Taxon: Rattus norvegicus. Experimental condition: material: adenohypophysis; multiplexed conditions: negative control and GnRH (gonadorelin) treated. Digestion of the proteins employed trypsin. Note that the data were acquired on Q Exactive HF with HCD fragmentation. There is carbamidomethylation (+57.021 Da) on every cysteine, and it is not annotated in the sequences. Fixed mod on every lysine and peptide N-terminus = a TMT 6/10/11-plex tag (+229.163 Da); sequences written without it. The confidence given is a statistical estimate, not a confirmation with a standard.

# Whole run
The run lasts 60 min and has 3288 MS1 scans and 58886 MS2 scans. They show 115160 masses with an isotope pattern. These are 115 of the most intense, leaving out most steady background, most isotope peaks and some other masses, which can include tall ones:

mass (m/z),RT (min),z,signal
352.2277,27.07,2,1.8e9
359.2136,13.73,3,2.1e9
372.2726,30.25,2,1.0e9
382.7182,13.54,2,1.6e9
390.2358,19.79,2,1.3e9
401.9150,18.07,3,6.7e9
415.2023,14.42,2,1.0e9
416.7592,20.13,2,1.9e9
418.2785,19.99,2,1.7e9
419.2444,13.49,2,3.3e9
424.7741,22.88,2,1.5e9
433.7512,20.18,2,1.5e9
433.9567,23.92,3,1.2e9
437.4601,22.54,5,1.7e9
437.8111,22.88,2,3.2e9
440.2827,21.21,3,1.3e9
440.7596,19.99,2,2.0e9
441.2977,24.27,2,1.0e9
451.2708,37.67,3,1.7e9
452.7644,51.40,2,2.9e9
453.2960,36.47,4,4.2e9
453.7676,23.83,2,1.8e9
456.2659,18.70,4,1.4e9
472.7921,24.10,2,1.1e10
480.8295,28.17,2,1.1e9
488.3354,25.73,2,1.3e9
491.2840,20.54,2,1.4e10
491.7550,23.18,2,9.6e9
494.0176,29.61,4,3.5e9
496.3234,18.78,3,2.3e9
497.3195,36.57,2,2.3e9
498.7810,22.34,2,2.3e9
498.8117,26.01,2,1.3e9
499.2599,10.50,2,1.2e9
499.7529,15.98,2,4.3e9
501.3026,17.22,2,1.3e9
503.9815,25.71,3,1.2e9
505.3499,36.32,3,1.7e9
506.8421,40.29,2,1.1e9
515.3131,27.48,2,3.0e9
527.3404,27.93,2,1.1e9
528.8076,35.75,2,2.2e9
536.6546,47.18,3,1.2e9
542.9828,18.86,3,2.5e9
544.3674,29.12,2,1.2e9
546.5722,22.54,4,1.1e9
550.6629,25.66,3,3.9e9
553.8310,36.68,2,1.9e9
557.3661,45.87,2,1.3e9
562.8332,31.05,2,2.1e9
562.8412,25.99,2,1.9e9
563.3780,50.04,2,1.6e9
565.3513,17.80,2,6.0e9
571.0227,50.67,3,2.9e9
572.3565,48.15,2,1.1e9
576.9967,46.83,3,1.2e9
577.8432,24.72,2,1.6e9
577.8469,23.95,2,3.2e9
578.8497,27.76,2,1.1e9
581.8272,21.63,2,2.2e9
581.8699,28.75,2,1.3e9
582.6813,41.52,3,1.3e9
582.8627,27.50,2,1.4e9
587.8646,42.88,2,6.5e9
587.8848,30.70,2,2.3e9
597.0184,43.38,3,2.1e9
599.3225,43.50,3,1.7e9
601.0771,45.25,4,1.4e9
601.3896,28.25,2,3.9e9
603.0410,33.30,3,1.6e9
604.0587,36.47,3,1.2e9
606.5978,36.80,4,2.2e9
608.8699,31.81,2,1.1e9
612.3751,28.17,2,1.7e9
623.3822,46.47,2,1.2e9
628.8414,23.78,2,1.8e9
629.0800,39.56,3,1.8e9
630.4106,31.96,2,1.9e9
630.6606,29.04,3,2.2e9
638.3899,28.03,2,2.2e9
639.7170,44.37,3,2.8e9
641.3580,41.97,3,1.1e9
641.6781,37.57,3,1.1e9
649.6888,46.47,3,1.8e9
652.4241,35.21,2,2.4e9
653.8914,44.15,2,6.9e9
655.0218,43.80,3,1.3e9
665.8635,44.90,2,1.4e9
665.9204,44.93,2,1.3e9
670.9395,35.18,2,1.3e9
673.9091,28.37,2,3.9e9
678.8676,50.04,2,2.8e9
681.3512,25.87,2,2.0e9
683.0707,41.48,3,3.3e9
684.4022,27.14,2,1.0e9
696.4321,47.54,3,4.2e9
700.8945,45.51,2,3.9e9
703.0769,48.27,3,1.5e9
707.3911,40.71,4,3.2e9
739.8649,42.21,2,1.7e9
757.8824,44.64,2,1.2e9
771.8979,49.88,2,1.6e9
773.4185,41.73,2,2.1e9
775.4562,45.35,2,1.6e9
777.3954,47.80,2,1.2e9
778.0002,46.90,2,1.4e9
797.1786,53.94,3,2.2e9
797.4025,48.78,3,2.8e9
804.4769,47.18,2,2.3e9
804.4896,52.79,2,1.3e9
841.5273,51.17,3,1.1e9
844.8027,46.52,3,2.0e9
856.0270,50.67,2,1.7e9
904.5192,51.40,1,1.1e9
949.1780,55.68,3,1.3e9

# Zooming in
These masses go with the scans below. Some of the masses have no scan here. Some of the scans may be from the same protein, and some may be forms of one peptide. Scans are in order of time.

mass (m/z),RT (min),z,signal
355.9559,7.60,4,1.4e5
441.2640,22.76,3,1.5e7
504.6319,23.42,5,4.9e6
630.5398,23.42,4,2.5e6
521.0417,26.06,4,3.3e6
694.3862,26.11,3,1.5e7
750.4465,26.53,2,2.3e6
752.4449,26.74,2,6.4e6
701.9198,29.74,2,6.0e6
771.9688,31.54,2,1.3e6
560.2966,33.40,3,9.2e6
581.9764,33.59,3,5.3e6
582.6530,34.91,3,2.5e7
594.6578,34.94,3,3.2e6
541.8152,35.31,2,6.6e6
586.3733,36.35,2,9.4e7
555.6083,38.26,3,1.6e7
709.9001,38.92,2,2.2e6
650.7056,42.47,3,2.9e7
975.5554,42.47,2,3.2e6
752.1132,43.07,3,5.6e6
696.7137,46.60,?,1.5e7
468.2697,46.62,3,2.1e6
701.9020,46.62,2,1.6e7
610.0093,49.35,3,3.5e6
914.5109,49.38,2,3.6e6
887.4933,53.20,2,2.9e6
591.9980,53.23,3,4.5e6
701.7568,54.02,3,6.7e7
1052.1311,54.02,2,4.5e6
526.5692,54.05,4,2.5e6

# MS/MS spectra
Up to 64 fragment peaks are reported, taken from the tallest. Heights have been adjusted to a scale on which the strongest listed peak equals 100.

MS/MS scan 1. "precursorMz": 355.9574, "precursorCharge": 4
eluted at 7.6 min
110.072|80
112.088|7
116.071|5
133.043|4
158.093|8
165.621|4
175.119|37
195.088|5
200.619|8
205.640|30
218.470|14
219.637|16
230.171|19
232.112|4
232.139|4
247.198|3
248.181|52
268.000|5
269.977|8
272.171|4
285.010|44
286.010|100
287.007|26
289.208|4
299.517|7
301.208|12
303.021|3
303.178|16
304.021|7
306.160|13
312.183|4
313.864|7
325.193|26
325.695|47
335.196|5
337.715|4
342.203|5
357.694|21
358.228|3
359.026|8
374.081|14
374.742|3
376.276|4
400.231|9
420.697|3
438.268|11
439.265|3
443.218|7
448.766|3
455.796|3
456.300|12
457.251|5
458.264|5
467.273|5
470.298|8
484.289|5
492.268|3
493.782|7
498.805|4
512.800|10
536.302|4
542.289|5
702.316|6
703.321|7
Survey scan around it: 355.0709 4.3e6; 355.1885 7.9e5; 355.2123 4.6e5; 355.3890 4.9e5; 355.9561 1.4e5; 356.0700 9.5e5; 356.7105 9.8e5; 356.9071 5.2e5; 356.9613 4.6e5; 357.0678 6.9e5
First choice: AHSNLGPSRPR, low; else AGMNRVFLQR, very low
What each peak is (first sequence): y1 (175.119), y2 (272.171), y6++ (335.196), y9++ (492.268), b1 (301.208), b2 (438.268), b2++ (219.637), y1-NH3 (158.093), H immonium (110.072), R-NH3 immonium (112.088), cleaved tag (230.171)

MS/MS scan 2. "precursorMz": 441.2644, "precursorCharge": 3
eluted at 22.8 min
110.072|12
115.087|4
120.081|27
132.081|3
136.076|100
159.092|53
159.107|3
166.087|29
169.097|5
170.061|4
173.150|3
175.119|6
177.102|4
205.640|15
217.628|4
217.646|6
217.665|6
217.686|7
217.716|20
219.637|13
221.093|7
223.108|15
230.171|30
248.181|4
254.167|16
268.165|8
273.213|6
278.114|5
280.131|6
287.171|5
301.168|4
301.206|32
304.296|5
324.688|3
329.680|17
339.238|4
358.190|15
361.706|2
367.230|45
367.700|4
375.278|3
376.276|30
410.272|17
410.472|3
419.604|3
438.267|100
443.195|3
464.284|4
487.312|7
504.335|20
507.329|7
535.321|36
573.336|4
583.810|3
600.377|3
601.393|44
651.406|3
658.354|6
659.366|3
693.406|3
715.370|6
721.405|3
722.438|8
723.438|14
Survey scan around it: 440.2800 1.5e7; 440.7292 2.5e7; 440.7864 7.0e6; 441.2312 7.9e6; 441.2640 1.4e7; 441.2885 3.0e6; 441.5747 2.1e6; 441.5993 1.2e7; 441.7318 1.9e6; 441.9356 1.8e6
First choice: HPAWPQK, high
What each peak is: y1 (376.276), y2 (504.335), y3 (601.393), b1 (367.230), b2 (464.284), b3 (535.321), b3++ (268.165), b4 (721.405), y2-NH3 (487.312), a1 (339.238), a3 (507.329), a4 (693.406), H immonium (110.072), W immonium (159.092), cleaved tag (230.171)

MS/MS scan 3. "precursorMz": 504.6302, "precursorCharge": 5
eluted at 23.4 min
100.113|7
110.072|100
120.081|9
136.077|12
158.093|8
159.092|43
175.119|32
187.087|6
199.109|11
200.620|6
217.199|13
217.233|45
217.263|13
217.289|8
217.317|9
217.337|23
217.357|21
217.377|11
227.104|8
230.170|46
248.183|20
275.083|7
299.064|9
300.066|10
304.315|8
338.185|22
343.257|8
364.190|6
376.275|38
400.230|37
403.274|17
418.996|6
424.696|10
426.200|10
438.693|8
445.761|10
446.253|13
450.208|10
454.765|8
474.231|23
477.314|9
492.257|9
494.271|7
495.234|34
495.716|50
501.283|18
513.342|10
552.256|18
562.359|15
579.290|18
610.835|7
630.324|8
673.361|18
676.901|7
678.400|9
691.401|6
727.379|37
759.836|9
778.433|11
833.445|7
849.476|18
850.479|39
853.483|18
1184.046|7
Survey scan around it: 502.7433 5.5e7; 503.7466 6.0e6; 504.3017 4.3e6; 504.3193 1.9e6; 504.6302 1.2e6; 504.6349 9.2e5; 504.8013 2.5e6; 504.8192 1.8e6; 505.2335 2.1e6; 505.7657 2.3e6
First choice: MMSHCNLWDNHHPETPQR, fairly high
What each peak is: y1 (175.119), y3 (400.230), y3++ (200.620), y4 (501.283), y5 (630.324), y6 (727.379), y6++ (364.190), b2 (492.257), b3 (579.290), b5++ (438.693), b6++ (495.716), b7++ (552.256), b10++ (759.836), y1-NH3 (158.093), H immonium (110.072), W immonium (159.092), cleaved tag (230.170)

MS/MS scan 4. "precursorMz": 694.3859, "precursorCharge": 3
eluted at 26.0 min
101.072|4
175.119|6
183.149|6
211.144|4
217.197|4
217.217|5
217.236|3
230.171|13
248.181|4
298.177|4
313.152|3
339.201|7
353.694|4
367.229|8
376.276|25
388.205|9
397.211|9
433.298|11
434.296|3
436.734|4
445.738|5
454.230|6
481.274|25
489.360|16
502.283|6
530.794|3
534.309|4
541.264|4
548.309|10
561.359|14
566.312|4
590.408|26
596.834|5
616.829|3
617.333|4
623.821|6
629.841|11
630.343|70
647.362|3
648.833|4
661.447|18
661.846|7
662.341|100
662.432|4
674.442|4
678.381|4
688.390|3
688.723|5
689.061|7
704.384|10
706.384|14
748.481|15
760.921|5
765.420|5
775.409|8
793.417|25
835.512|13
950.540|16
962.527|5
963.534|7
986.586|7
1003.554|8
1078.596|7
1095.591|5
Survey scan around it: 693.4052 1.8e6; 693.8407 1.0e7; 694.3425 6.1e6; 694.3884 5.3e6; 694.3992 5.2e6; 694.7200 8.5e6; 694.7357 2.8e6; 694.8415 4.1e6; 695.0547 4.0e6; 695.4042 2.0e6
First choice: HNPQSPLQDSSATLK, high
What each peak is: y1 (376.276), y2 (489.360), y3 (590.408), y4 (661.447), y5 (748.481), y6 (835.512), y7 (950.540), y8 (1078.596), y11++ (688.390), b1 (367.229), b2 (481.274), b4 (706.384), b4++ (353.694), b5 (793.417), b5++ (397.211), b6++ (445.738), b7 (1003.554), b7++ (502.283), b8++ (566.312), b9++ (623.821), y8-H2O++ (530.794), b5-H2O (775.409), b5-H2O++ (388.205), b6-H2O++ (436.734), a5 (765.420), int PL-CO (183.149), int PL (211.144), int SPL (298.177), int PQS (313.152), int PLQ (339.201), int PLQD (454.230), int PLQDS (541.264), Q immonium (101.072), cleaved tag (230.171)

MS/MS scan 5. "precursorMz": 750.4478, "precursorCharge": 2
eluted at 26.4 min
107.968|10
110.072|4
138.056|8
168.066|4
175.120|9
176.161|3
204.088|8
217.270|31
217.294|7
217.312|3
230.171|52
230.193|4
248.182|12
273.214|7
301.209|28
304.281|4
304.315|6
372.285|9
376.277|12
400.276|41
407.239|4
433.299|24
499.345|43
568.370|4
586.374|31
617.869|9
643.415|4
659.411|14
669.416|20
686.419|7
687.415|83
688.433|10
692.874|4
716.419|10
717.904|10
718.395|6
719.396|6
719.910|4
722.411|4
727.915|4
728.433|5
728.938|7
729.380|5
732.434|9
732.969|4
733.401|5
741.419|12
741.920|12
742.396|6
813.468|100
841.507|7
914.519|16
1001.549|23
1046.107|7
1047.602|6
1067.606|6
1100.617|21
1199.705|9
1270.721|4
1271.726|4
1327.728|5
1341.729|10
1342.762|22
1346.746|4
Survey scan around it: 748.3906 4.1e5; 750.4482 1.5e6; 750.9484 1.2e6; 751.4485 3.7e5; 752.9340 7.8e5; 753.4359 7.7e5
First choice: AVVSTPGPEGK, high
What each peak is: y1 (376.277), y2 (433.299), y5 (716.419), y6 (813.468), y6++ (407.239), y7 (914.519), y8 (1001.549), y9 (1100.617), b1 (301.209), b2 (400.276), b3 (499.345), b4 (586.374), b7 (841.507), b9 (1067.606), b4-H2O (568.370), b5-H2O (669.416), a1 (273.214), a2 (372.285), cleaved tag (230.171)

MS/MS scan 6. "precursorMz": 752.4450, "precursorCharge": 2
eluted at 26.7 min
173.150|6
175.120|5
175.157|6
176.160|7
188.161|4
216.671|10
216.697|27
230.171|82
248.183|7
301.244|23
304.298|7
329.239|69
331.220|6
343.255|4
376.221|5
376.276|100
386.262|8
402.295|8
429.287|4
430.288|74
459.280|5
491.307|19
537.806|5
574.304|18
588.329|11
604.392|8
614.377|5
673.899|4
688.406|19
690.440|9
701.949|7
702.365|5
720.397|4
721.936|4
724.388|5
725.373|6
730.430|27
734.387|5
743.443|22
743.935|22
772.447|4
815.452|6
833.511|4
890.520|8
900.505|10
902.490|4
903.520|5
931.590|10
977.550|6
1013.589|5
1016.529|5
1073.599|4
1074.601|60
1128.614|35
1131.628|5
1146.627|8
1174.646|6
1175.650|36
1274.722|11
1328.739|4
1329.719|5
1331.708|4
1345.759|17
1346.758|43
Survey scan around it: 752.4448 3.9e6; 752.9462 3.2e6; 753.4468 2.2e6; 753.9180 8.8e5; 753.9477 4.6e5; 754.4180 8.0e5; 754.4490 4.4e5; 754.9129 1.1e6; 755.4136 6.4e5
First choice: VTPSGTQIDK, high
What each peak is: y1 (376.276), y2 (491.307), y3 (604.392), y6 (890.520), y7 (977.550), y8 (1074.601), y8++ (537.806), y9 (1175.650), y9++ (588.329), b1 (329.239), b2 (430.288), b4 (614.377), b6 (772.447), b7 (900.505), b8 (1013.589), b9 (1128.614), a1 (301.244), a2 (402.295), p-H2O++ (743.443), p-NH3++ (743.935), cleaved tag (230.171)
Apparently also in the isolation window: TQDQISNIK, charge 2, m/z 752.94; its peaks: b2 (459.280), b3 (574.304), y4 (690.440), b4 (702.365), b5 (815.452), b7 (1016.529)

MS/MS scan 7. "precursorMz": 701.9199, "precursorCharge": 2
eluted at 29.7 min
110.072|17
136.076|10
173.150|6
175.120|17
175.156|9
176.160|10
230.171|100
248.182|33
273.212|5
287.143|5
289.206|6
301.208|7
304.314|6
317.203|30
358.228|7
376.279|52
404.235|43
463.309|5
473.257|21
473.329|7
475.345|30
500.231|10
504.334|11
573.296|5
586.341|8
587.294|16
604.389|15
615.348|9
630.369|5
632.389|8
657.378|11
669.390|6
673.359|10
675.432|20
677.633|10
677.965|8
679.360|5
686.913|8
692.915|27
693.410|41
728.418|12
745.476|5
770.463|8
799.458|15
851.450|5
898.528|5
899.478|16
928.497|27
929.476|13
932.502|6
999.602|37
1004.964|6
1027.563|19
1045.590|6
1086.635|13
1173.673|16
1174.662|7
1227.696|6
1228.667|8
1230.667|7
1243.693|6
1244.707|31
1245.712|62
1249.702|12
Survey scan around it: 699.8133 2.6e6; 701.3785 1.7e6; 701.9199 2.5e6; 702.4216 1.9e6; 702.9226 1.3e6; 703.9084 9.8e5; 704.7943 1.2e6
First choice: SSPNLAEVK, high
What each peak is: y1 (376.279), y2 (475.345), y3 (604.389), y4 (675.432), y7 (999.602), y8 (1086.635), b1 (317.203), b2 (404.235), b5 (728.418), b6 (799.458), b7 (928.497), b8 (1027.563), a1 (289.206), p-H2O++ (692.915), p-NH3++ (693.410), cleaved tag (230.171)

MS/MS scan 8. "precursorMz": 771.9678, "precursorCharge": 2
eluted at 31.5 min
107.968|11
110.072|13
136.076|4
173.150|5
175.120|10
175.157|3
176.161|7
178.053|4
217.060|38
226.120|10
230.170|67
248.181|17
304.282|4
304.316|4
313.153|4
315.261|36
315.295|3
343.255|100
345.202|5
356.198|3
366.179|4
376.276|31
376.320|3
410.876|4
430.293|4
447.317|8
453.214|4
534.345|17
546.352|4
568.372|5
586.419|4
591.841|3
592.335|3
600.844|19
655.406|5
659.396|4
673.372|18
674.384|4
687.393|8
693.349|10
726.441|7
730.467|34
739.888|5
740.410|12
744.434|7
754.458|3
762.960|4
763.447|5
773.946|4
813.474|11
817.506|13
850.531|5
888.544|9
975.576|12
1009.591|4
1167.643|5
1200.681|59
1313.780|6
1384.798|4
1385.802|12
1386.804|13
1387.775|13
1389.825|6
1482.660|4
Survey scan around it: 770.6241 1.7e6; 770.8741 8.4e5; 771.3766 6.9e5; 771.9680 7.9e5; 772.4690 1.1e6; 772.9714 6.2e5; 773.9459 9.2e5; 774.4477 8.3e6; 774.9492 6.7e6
First choice: LPQSASPVSAK, high
What each peak is: y1 (376.276), y2 (447.317), y3 (534.345), y5 (730.467), y6 (817.506), y7 (888.544), y8 (975.576), y10 (1200.681), y10++ (600.844), b1 (343.255), b3 (568.372), b4 (655.406), b5 (726.441), b6 (813.474), b8 (1009.591), b10 (1167.643), y2-NH3 (430.293), y10-H2O++ (591.841), y10-NH3++ (592.335), a1 (315.261), p-H2O++ (762.960), p-NH3++ (763.447), int PQ (226.120), int PQS (313.153), cleaved tag (230.170)

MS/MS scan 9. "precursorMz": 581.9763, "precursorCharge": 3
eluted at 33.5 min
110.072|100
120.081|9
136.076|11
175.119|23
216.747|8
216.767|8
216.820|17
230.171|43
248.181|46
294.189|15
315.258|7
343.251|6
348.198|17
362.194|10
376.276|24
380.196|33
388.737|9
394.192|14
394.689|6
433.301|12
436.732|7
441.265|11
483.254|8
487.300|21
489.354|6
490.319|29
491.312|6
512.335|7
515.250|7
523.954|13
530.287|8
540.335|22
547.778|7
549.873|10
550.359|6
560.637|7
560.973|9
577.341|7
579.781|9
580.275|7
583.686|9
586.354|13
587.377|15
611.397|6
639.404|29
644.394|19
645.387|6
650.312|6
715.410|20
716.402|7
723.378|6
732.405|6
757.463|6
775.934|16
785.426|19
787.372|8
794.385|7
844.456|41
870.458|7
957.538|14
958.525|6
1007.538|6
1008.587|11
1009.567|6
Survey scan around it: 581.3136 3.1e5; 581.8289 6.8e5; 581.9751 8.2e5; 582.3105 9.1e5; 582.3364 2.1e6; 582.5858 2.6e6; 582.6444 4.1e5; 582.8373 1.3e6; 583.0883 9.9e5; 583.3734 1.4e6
First choice: IM(+15.99)CHLEEVGLAAR, high
What each peak is: y1 (175.119), y5 (487.300), y7 (715.410), y8 (844.456), y9 (957.538), b1 (343.251), b3 (650.312), b4 (787.372), b4++ (394.192), b6++ (515.250), b7++ (579.781), b4-CH4SO (723.378), a1 (315.258), int HLE (380.196), H immonium (110.072), cleaved tag (230.171)

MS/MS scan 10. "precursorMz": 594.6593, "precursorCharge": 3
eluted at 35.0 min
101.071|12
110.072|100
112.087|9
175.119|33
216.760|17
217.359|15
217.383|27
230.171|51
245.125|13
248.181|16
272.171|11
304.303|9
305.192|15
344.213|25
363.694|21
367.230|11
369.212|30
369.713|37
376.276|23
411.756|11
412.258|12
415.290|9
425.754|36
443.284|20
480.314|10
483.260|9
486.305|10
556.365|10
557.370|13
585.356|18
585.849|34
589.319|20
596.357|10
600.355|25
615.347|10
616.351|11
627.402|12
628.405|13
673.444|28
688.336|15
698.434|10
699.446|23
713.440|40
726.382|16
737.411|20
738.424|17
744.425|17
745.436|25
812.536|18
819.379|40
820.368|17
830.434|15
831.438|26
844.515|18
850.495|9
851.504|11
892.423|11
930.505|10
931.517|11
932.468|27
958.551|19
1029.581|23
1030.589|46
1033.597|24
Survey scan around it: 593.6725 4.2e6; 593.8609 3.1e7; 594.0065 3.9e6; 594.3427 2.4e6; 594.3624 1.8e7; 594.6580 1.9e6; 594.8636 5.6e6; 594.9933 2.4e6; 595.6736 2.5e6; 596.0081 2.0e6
First choice: LEQLHIMQEQQR, high
What each peak is: y1 (175.119), y5 (688.336), y6 (819.379), y7 (932.468), b3 (600.355), b4 (713.440), b5 (850.495), b5++ (425.754), Q immonium (101.071), H immonium (110.072), R-NH3 immonium (112.087), cleaved tag (230.171)

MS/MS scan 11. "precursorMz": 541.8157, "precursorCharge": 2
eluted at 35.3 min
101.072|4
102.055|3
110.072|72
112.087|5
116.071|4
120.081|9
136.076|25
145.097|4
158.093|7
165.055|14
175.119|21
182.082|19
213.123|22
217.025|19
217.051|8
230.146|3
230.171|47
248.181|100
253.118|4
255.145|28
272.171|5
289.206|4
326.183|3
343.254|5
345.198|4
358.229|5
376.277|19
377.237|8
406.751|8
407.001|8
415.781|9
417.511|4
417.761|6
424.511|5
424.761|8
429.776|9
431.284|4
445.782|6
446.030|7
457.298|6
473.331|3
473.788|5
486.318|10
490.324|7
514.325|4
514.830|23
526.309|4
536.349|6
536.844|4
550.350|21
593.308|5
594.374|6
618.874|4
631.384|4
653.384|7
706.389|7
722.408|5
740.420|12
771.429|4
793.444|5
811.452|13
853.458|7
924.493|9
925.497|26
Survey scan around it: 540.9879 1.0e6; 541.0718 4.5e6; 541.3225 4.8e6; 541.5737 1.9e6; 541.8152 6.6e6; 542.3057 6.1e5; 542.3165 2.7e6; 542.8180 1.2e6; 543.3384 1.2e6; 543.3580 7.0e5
First choice: FLYSAPR, high
What each peak is: y1 (175.119), y2 (272.171), y5 (593.308), y6 (706.389), b1 (377.237), b2 (490.324), b3 (653.384), b4 (740.420), b5 (811.452), y1-NH3 (158.093), y2-NH3 (255.145), y3-NH3 (326.183), b4-H2O (722.408), b5-H2O (793.444), R-NH3 immonium (112.087), F immonium (120.081), Y immonium (136.076), cleaved tag (230.171)

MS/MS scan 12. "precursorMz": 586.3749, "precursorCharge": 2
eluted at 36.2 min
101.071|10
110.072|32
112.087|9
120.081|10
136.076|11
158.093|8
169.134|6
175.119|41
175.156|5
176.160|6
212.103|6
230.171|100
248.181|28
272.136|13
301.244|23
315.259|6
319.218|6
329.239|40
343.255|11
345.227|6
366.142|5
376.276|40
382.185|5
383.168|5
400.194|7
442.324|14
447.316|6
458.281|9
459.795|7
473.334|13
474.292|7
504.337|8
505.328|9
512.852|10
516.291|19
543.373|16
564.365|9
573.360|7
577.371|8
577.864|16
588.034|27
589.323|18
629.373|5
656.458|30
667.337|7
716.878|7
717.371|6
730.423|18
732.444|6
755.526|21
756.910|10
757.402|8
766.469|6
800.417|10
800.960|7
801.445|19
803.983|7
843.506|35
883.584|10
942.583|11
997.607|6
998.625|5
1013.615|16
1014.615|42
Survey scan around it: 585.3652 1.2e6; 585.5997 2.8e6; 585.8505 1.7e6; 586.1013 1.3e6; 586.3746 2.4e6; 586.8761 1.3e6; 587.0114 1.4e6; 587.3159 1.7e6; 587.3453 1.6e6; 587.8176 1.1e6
First choice: VITLVQNR, high
What each peak is: y1 (175.119), y4 (516.291), y5 (629.373), y6 (730.423), y7 (843.506), b1 (329.239), b2 (442.324), b3 (543.373), b4 (656.458), b5 (755.526), b6 (883.584), y1-NH3 (158.093), y2-NH3 (272.136), y3-NH3 (400.194), a1 (301.244), p-H2O++ (577.371), p-NH3++ (577.864), Q immonium (101.071), R-NH3 immonium (112.087), cleaved tag (230.171)

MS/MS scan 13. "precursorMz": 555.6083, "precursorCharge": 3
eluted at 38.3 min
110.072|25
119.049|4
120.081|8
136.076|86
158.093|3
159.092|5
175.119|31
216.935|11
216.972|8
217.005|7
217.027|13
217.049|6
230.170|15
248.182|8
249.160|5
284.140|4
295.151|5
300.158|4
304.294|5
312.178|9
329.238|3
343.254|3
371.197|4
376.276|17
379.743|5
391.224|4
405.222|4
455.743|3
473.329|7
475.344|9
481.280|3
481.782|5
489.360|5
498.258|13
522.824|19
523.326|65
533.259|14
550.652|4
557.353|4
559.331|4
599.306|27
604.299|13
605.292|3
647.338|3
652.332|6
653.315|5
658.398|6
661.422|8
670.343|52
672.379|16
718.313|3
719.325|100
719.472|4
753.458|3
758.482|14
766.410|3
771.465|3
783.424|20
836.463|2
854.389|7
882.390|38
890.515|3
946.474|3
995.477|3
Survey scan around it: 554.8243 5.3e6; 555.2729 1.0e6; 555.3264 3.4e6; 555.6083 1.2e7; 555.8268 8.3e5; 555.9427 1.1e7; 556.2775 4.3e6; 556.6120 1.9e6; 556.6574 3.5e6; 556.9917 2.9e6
First choice: MGDADYLATWHR, high
What each peak is: y1 (175.119), y2 (312.178), y3 (498.258), y4 (599.306), y4++ (300.158), y5 (670.343), y6 (783.424), b3 (533.259), b4 (604.299), b5 (719.325), b6 (882.390), b7 (995.477), y1-NH3 (158.093), y2-NH3 (295.151), y5-H2O (652.332), y5-NH3 (653.315), y6-NH3 (766.410), a6 (854.389), H immonium (110.072), Y immonium (136.076), W immonium (159.092), cleaved tag (230.170)

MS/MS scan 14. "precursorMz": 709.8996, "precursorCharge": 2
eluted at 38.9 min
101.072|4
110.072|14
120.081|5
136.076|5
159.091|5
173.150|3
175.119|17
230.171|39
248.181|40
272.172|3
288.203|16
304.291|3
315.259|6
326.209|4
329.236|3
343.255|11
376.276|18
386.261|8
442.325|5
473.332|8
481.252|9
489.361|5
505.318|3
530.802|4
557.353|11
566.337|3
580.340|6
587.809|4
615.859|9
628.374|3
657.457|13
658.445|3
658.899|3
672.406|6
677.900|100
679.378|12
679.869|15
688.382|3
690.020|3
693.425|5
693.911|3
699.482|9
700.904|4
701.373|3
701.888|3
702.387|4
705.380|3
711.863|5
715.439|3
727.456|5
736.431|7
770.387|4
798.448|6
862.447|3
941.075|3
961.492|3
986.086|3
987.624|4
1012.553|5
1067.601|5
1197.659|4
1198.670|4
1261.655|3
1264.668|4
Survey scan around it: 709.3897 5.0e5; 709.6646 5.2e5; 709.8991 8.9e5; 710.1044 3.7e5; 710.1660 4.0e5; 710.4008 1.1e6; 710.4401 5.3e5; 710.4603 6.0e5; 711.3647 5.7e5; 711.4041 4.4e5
First choice: LVDAVM(+15.99)GAEIR, fairly high
What each peak is: y1 (175.119), y2 (288.203), y8 (862.447), b1 (343.255), b2 (442.325), b3 (557.353), b5 (727.456), y8-CH4SO (798.448), b9-CH4SO (1067.601), a1 (315.259), p-CH4SO++ (677.900), cleaved tag (230.171)

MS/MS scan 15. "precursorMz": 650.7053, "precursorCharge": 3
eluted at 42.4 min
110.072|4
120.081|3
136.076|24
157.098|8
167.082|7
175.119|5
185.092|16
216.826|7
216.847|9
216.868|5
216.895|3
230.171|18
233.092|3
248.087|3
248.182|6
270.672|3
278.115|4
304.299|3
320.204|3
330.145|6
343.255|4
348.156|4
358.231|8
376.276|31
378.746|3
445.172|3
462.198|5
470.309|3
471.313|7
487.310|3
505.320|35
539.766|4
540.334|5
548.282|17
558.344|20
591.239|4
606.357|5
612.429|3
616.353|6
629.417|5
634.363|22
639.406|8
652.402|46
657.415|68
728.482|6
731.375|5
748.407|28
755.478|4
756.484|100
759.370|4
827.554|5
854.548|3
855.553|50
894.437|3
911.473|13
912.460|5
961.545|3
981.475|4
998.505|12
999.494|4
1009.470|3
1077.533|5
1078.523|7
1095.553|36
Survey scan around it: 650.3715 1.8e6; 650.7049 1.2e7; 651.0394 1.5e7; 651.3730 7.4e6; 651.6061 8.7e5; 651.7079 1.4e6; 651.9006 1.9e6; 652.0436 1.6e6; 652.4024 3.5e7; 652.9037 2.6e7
First choice: QLSVVVPSYNEEK, high
What each peak is: y1 (376.276), y2 (505.320), y3 (634.363), y4 (748.407), y5 (911.473), y6 (998.505), y7 (1095.553), y7++ (548.282), b1 (358.231), b2 (471.313), b3 (558.344), b4 (657.415), b5 (756.484), b6 (855.553), y2-H2O (487.310), y3-H2O (616.353), y4-NH3 (731.375), y5-NH3 (894.437), y6-NH3 (981.475), y7-H2O (1077.533), y7-NH3 (1078.523), y7-NH3++ (539.766), b3-H2O (540.334), b4-H2O (639.406), a4 (629.417), a6 (827.554), int PS-CO (157.098), int PS-H2O (167.082), int PS (185.092), int YN (278.115), int PSY-H2O (330.145), int PSY (348.156), int PSYN (462.198), int PSYNE (591.239), Y immonium (136.076), cleaved tag (230.171)

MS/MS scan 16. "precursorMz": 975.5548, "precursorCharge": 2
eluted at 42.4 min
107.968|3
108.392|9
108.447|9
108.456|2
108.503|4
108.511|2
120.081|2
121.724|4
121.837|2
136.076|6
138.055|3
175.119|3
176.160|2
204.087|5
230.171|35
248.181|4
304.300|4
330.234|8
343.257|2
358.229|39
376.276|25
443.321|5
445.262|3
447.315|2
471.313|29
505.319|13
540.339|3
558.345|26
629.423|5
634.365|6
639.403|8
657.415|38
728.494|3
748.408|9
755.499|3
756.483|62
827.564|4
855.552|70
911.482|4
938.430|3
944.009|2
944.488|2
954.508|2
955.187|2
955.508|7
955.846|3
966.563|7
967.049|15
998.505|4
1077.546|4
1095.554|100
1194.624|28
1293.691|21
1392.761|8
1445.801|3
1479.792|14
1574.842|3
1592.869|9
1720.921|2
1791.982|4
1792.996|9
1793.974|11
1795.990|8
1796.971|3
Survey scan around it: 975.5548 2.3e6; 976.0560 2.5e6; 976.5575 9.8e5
The same neutral mass as scan 15, at another charge and at about the same time. The peaks in common include scan 15's b5, b6, y1, y2, y3, y4, y6 and y7.
First choice: QLSVVVPSYNEEK, high
What each peak is: y1 (376.276), y2 (505.319), y3 (634.365), y4 (748.408), y6 (998.505), y7 (1095.554), y8 (1194.624), y9 (1293.691), y10 (1392.761), y11 (1479.792), y12 (1592.869), b1 (358.229), b2 (471.313), b3 (558.345), b4 (657.415), b5 (756.483), b6 (855.552), b12 (1574.842), y7-H2O (1077.546), b3-H2O (540.339), b4-H2O (639.403), a1 (330.234), a2 (443.321), a4 (629.423), p-NH3++ (967.049), Y immonium (136.076), cleaved tag (230.171)

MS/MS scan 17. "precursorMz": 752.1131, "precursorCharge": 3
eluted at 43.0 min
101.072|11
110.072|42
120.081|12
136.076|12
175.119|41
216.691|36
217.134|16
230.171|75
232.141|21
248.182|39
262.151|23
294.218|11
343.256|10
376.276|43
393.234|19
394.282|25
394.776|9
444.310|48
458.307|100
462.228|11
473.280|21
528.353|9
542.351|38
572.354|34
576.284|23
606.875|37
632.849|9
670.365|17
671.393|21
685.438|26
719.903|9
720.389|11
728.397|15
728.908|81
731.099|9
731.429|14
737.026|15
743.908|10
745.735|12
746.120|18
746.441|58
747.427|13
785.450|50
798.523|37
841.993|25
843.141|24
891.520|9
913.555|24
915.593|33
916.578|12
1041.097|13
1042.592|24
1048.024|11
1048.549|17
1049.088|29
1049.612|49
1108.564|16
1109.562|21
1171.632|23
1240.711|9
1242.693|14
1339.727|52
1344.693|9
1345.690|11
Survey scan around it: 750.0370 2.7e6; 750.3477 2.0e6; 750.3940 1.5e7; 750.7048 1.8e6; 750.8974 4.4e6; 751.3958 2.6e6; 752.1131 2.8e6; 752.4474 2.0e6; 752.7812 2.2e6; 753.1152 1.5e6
First choice: KLSQPAEEDLIVGLQR, high
What each peak is: y1 (175.119), y4 (473.280), y5 (572.354), y6 (685.438), y7 (798.523), y8 (913.555), y9 (1042.592), y10 (1171.632), y12 (1339.727), y12++ (670.365), b1++ (294.218), b3++ (394.282), b4++ (458.307), b6++ (542.351), b7++ (606.875), b8++ (671.393), b9++ (728.908), b10++ (785.450), b11++ (841.993), b12++ (891.520), b9-H2O++ (719.903), b9-NH3++ (720.389), p-NH3+++ (746.441), Q immonium (101.072), cleaved tag (230.171)

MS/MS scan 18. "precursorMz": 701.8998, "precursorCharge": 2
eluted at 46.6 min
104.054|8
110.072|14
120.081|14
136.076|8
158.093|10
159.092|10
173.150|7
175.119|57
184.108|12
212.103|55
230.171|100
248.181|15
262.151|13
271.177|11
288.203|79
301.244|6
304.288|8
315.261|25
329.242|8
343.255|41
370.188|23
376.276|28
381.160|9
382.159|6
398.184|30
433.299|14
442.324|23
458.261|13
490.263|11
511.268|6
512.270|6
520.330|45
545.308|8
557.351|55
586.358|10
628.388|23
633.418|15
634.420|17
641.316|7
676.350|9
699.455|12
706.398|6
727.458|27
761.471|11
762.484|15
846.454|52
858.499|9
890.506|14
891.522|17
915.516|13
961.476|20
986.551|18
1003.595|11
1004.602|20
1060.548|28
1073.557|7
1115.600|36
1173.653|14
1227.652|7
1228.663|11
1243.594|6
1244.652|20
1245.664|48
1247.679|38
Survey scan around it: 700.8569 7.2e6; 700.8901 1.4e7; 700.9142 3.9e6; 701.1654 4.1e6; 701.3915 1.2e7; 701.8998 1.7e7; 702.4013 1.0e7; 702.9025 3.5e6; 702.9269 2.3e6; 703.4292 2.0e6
Relative to scan 14, the neutral mass is about 16.00 Da lighter. Recurring here: scan 14's b1, b2, b3, b5, y1 and y2. Moved by the same mass: scan 14's y8 to 846.454.
First choice: LVDAVMGAEIR, high
What each peak is: y1 (175.119), y2 (288.203), y5 (545.308), y6 (676.350), y8 (846.454), y9 (961.476), y10 (1060.548), b1 (343.255), b2 (442.324), b3 (557.351), b4 (628.388), b5 (727.458), b6 (858.499), b7 (915.516), b8 (986.551), b9 (1115.600), y1-NH3 (158.093), y2-NH3 (271.177), a1 (315.261), M immonium (104.054), cleaved tag (230.171)

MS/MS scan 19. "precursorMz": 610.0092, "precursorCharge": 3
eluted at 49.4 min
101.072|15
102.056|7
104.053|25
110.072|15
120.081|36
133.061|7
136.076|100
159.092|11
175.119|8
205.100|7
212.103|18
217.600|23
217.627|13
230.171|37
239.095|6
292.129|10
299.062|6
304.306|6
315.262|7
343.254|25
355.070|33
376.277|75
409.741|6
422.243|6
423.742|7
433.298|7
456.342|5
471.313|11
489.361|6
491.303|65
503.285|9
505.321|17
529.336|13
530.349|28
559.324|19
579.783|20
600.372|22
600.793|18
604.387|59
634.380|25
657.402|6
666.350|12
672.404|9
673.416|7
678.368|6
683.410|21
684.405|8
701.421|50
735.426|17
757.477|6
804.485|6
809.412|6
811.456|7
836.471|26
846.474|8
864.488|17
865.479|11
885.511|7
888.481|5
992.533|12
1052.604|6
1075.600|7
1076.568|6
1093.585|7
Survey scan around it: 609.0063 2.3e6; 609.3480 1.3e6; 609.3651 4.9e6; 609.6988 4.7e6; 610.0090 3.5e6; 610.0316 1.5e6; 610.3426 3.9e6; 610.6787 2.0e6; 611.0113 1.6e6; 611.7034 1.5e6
First choice: IWATYQTMLDK, high
What each peak is: y1 (376.277), y2 (491.303), y3 (604.387), y4 (735.426), y5 (836.471), b1 (343.254), b2 (529.336), b3 (600.372), b4 (701.421), b5 (864.488), b6 (992.533), b7 (1093.585), y5-H2O++ (409.741), b4-H2O (683.410), b5-H2O (846.474), b7-NH3 (1076.568), a1 (315.262), int YQ (292.129), Q immonium (101.072), M immonium (104.053), Y immonium (136.076), W immonium (159.092), cleaved tag (230.171)

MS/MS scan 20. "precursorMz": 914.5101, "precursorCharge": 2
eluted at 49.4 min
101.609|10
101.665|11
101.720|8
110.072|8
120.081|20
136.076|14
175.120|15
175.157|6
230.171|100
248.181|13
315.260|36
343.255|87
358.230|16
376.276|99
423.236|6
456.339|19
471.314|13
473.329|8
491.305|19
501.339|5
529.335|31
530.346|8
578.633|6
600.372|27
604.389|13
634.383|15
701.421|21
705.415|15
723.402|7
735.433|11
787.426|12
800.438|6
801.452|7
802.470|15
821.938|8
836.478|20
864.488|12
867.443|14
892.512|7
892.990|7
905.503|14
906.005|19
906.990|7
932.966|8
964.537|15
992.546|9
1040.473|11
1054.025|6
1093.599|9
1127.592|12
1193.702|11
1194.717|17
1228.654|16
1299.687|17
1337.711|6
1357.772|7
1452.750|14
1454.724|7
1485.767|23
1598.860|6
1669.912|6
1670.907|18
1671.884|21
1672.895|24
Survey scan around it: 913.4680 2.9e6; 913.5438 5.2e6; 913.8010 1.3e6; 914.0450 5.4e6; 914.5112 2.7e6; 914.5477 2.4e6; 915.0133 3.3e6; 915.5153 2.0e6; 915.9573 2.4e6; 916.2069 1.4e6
Same neutral mass as scan 19, at another charge and at about the same time. Shared peaks include that scan's b5, b6, b7, y1, y2, y3, y4 and y5.
First choice: IWATYQTMLDK, high
What each peak is: y1 (376.276), y2 (491.305), y3 (604.389), y4 (735.433), y5 (836.478), y6 (964.537), y7 (1127.592), y8 (1228.654), y9 (1299.687), y10 (1485.767), b1 (343.255), b2 (529.335), b3 (600.372), b4 (701.421), b5 (864.488), b6 (992.546), b7 (1093.599), b9 (1337.711), b10 (1452.750), a1 (315.260), a2 (501.339), p-H2O++ (905.503), p-NH3++ (906.005), Y immonium (136.076), cleaved tag (230.171)

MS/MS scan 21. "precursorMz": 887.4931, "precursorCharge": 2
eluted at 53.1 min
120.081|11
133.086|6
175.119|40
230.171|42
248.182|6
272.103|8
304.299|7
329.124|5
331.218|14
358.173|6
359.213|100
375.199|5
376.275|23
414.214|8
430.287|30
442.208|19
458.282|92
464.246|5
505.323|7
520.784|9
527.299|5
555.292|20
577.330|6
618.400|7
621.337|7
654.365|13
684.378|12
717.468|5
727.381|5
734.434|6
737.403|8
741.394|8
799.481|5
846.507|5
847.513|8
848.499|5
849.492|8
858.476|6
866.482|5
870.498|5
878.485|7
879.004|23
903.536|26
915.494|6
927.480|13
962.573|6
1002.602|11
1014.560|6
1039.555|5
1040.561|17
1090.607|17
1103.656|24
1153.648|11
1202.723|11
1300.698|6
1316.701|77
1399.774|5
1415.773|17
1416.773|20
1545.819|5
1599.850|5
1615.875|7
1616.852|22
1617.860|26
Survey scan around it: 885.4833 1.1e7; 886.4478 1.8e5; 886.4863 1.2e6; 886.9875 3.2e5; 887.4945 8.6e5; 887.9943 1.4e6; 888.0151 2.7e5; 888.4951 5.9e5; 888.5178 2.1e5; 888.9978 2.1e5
First choice: EVPEGWLIFVAER, high
What each peak is: y1 (175.119), y3 (375.199), y5 (621.337), y7 (847.513), y9 (1090.607), y11 (1316.701), y12 (1415.773), b1 (359.213), b2 (458.282), b4 (684.378), b5 (741.394), b6 (927.480), b7 (1040.561), b8 (1153.648), b10 (1399.774), y3-NH3 (358.173), a1 (331.218), a2 (430.287), p-H2O++ (878.485), F immonium (120.081), cleaved tag (230.171), y12 13C (1416.773)

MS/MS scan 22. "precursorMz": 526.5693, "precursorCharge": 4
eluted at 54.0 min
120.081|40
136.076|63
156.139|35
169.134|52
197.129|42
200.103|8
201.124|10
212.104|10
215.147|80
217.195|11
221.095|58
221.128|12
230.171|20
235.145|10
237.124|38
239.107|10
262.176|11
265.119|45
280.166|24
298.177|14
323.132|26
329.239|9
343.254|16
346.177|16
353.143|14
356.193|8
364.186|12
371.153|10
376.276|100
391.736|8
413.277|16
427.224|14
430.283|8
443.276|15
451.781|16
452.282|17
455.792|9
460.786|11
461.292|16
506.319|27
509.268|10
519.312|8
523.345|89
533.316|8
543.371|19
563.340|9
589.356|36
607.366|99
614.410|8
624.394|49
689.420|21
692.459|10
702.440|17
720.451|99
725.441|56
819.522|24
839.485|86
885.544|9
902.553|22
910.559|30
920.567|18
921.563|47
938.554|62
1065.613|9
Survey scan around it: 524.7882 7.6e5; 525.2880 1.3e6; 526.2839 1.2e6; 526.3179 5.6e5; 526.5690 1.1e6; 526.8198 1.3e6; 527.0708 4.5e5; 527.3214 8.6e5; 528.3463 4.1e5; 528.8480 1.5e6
First choice: LYTLVTYVPVTTFK, high
What each peak is: y1 (376.276), y2 (523.345), y2++ (262.176), y3 (624.394), y4 (725.441), y6 (921.563), b1 (343.254), b2 (506.319), b3 (607.366), b4 (720.451), b5 (819.522), b6 (920.567), y6-H2O++ (452.282), b3-H2O (589.356), b4-H2O (702.440), b6-H2O (902.553), b7-H2O (1065.613), a4 (692.459), int VP-CO (169.134), int VP (197.129), int VT (201.124), int YT-CO (237.124), int YT (265.119), int PVT-H2O (280.166), int PVT (298.177), int VTY-H2O (346.177), int VTY (364.186), F immonium (120.081), Y immonium (136.076), cleaved tag (230.171)

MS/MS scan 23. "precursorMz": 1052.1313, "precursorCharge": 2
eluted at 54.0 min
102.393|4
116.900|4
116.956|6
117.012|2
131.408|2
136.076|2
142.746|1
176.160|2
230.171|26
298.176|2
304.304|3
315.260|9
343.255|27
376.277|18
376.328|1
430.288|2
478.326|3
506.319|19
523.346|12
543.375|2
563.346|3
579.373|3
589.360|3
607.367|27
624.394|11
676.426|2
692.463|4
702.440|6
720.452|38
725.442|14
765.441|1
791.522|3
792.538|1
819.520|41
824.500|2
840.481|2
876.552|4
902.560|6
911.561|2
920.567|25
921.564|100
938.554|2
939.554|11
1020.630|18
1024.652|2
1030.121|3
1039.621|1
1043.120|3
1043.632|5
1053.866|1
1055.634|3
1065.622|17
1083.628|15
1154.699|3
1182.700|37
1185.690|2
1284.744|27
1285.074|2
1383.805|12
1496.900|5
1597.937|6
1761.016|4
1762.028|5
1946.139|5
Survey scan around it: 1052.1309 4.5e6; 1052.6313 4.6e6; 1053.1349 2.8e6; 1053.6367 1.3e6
The same neutral mass as scan 22, at another charge and at about the same time. Shared peaks include that scan's b4, b5, b6, y1, y2, y3, y4 and y6.
First choice: LYTLVTYVPVTTFK, high
What each peak is: y1 (376.277), y2 (523.346), y3 (624.394), y4 (725.442), y6 (921.564), y7 (1020.630), y9 (1284.744), y10 (1383.805), y11 (1496.900), y12 (1597.937), y13 (1761.016), b1 (343.255), b2 (506.319), b3 (607.367), b4 (720.452), b5 (819.520), b6 (920.567), b7 (1083.628), b8 (1182.700), b3-H2O (589.360), b4-H2O (702.440), b6-H2O (902.560), b7-H2O (1065.622), a1 (315.260), a2 (478.326), a3 (579.373), a5 (791.522), a7 (1055.634), a8 (1154.699), p-H2O++ (1043.120), int PVT (298.176), Y immonium (136.076), cleaved tag (230.171), y13 13C (1762.028)

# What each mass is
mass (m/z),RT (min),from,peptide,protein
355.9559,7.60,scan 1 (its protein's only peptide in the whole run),AHSNLGPSRPR (only a guess),"Inpp5e, if the peptide is right (rests on one peptide)"
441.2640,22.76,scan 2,HPAWPQK,Col18a1
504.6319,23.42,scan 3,MMSHCNLWDNHHPETPQR,Hdac6
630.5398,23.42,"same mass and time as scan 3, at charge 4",MMSHCNLWDNHHPETPQR,Hdac6
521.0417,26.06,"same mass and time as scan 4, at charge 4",HNPQSPLQDSSATLK,Hdac6
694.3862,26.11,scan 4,HNPQSPLQDSSATLK,Hdac6
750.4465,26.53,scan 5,AVVSTPGPEGK,Col18a1
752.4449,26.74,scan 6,VTPSGTQIDK,Scyl2
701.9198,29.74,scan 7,SSPNLAEVK,Hdac6
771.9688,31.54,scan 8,LPQSASPVSAK,Hdac6
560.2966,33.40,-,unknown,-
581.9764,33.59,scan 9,IM(+15.99)CHLEEVGLAAR,Hdac6
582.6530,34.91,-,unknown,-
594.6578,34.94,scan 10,LEQLHIMQEQQR,Scyl2
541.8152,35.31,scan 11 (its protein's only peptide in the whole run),FLYSAPR,Tasor (rests on one peptide)
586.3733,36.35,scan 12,VITLVQNR,Alg5
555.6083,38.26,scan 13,MGDADYLATWHR,Hdac6
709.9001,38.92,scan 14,LVDAVM(+15.99)GAEIR,Hdac6
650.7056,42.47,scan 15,QLSVVVPSYNEEK,Alg5
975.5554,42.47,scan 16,QLSVVVPSYNEEK,Alg5
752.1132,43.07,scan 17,KLSQPAEEDLIVGLQR,a variant or close relative of Hdac6
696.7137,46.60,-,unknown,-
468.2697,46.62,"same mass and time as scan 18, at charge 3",LVDAVMGAEIR,Hdac6
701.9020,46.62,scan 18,LVDAVMGAEIR,Hdac6
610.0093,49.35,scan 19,IWATYQTMLDK,Col18a1
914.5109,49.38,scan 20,IWATYQTMLDK,Col18a1
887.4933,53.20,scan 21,EVPEGWLIFVAER,Col18a1
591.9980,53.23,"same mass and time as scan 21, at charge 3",EVPEGWLIFVAER,Col18a1
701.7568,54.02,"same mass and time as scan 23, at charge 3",LYTLVTYVPVTTFK,Rpl31
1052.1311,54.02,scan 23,LYTLVTYVPVTTFK,Rpl31
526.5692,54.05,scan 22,LYTLVTYVPVTTFK,Rpl31

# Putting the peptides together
- Scans 2, 5, 19, 20 and 21: 4 peptides of Collagen alpha-1(XVIII) chain (Col18a1, A0A8I6GLR1). These scans cover residues 1161-1171, 1469-1479, 1482-1494 and 1712-1718 of its 1785 residues.
- Scans 3, 4, 7, 8, 9, 13, 14, 17 and 18: 8 peptides of Protein deacetylase HDAC6 (Hdac6, A0A8I6GM68) or of its close relatives.
- Scans 6 and 10: 2 peptides of SCY1 like pseudokinase 2 (Scyl2, A0A8I6AFM7). These scans cover residues 610-621 and 637-646 of its 908 residues.
- Scans 12, 15 and 16: 2 peptides of Dolichyl-phosphate beta-glucosyltransferase (Alg5, A6JVD5). These scans cover residues 66-78 and 134-141 of its 324 residues.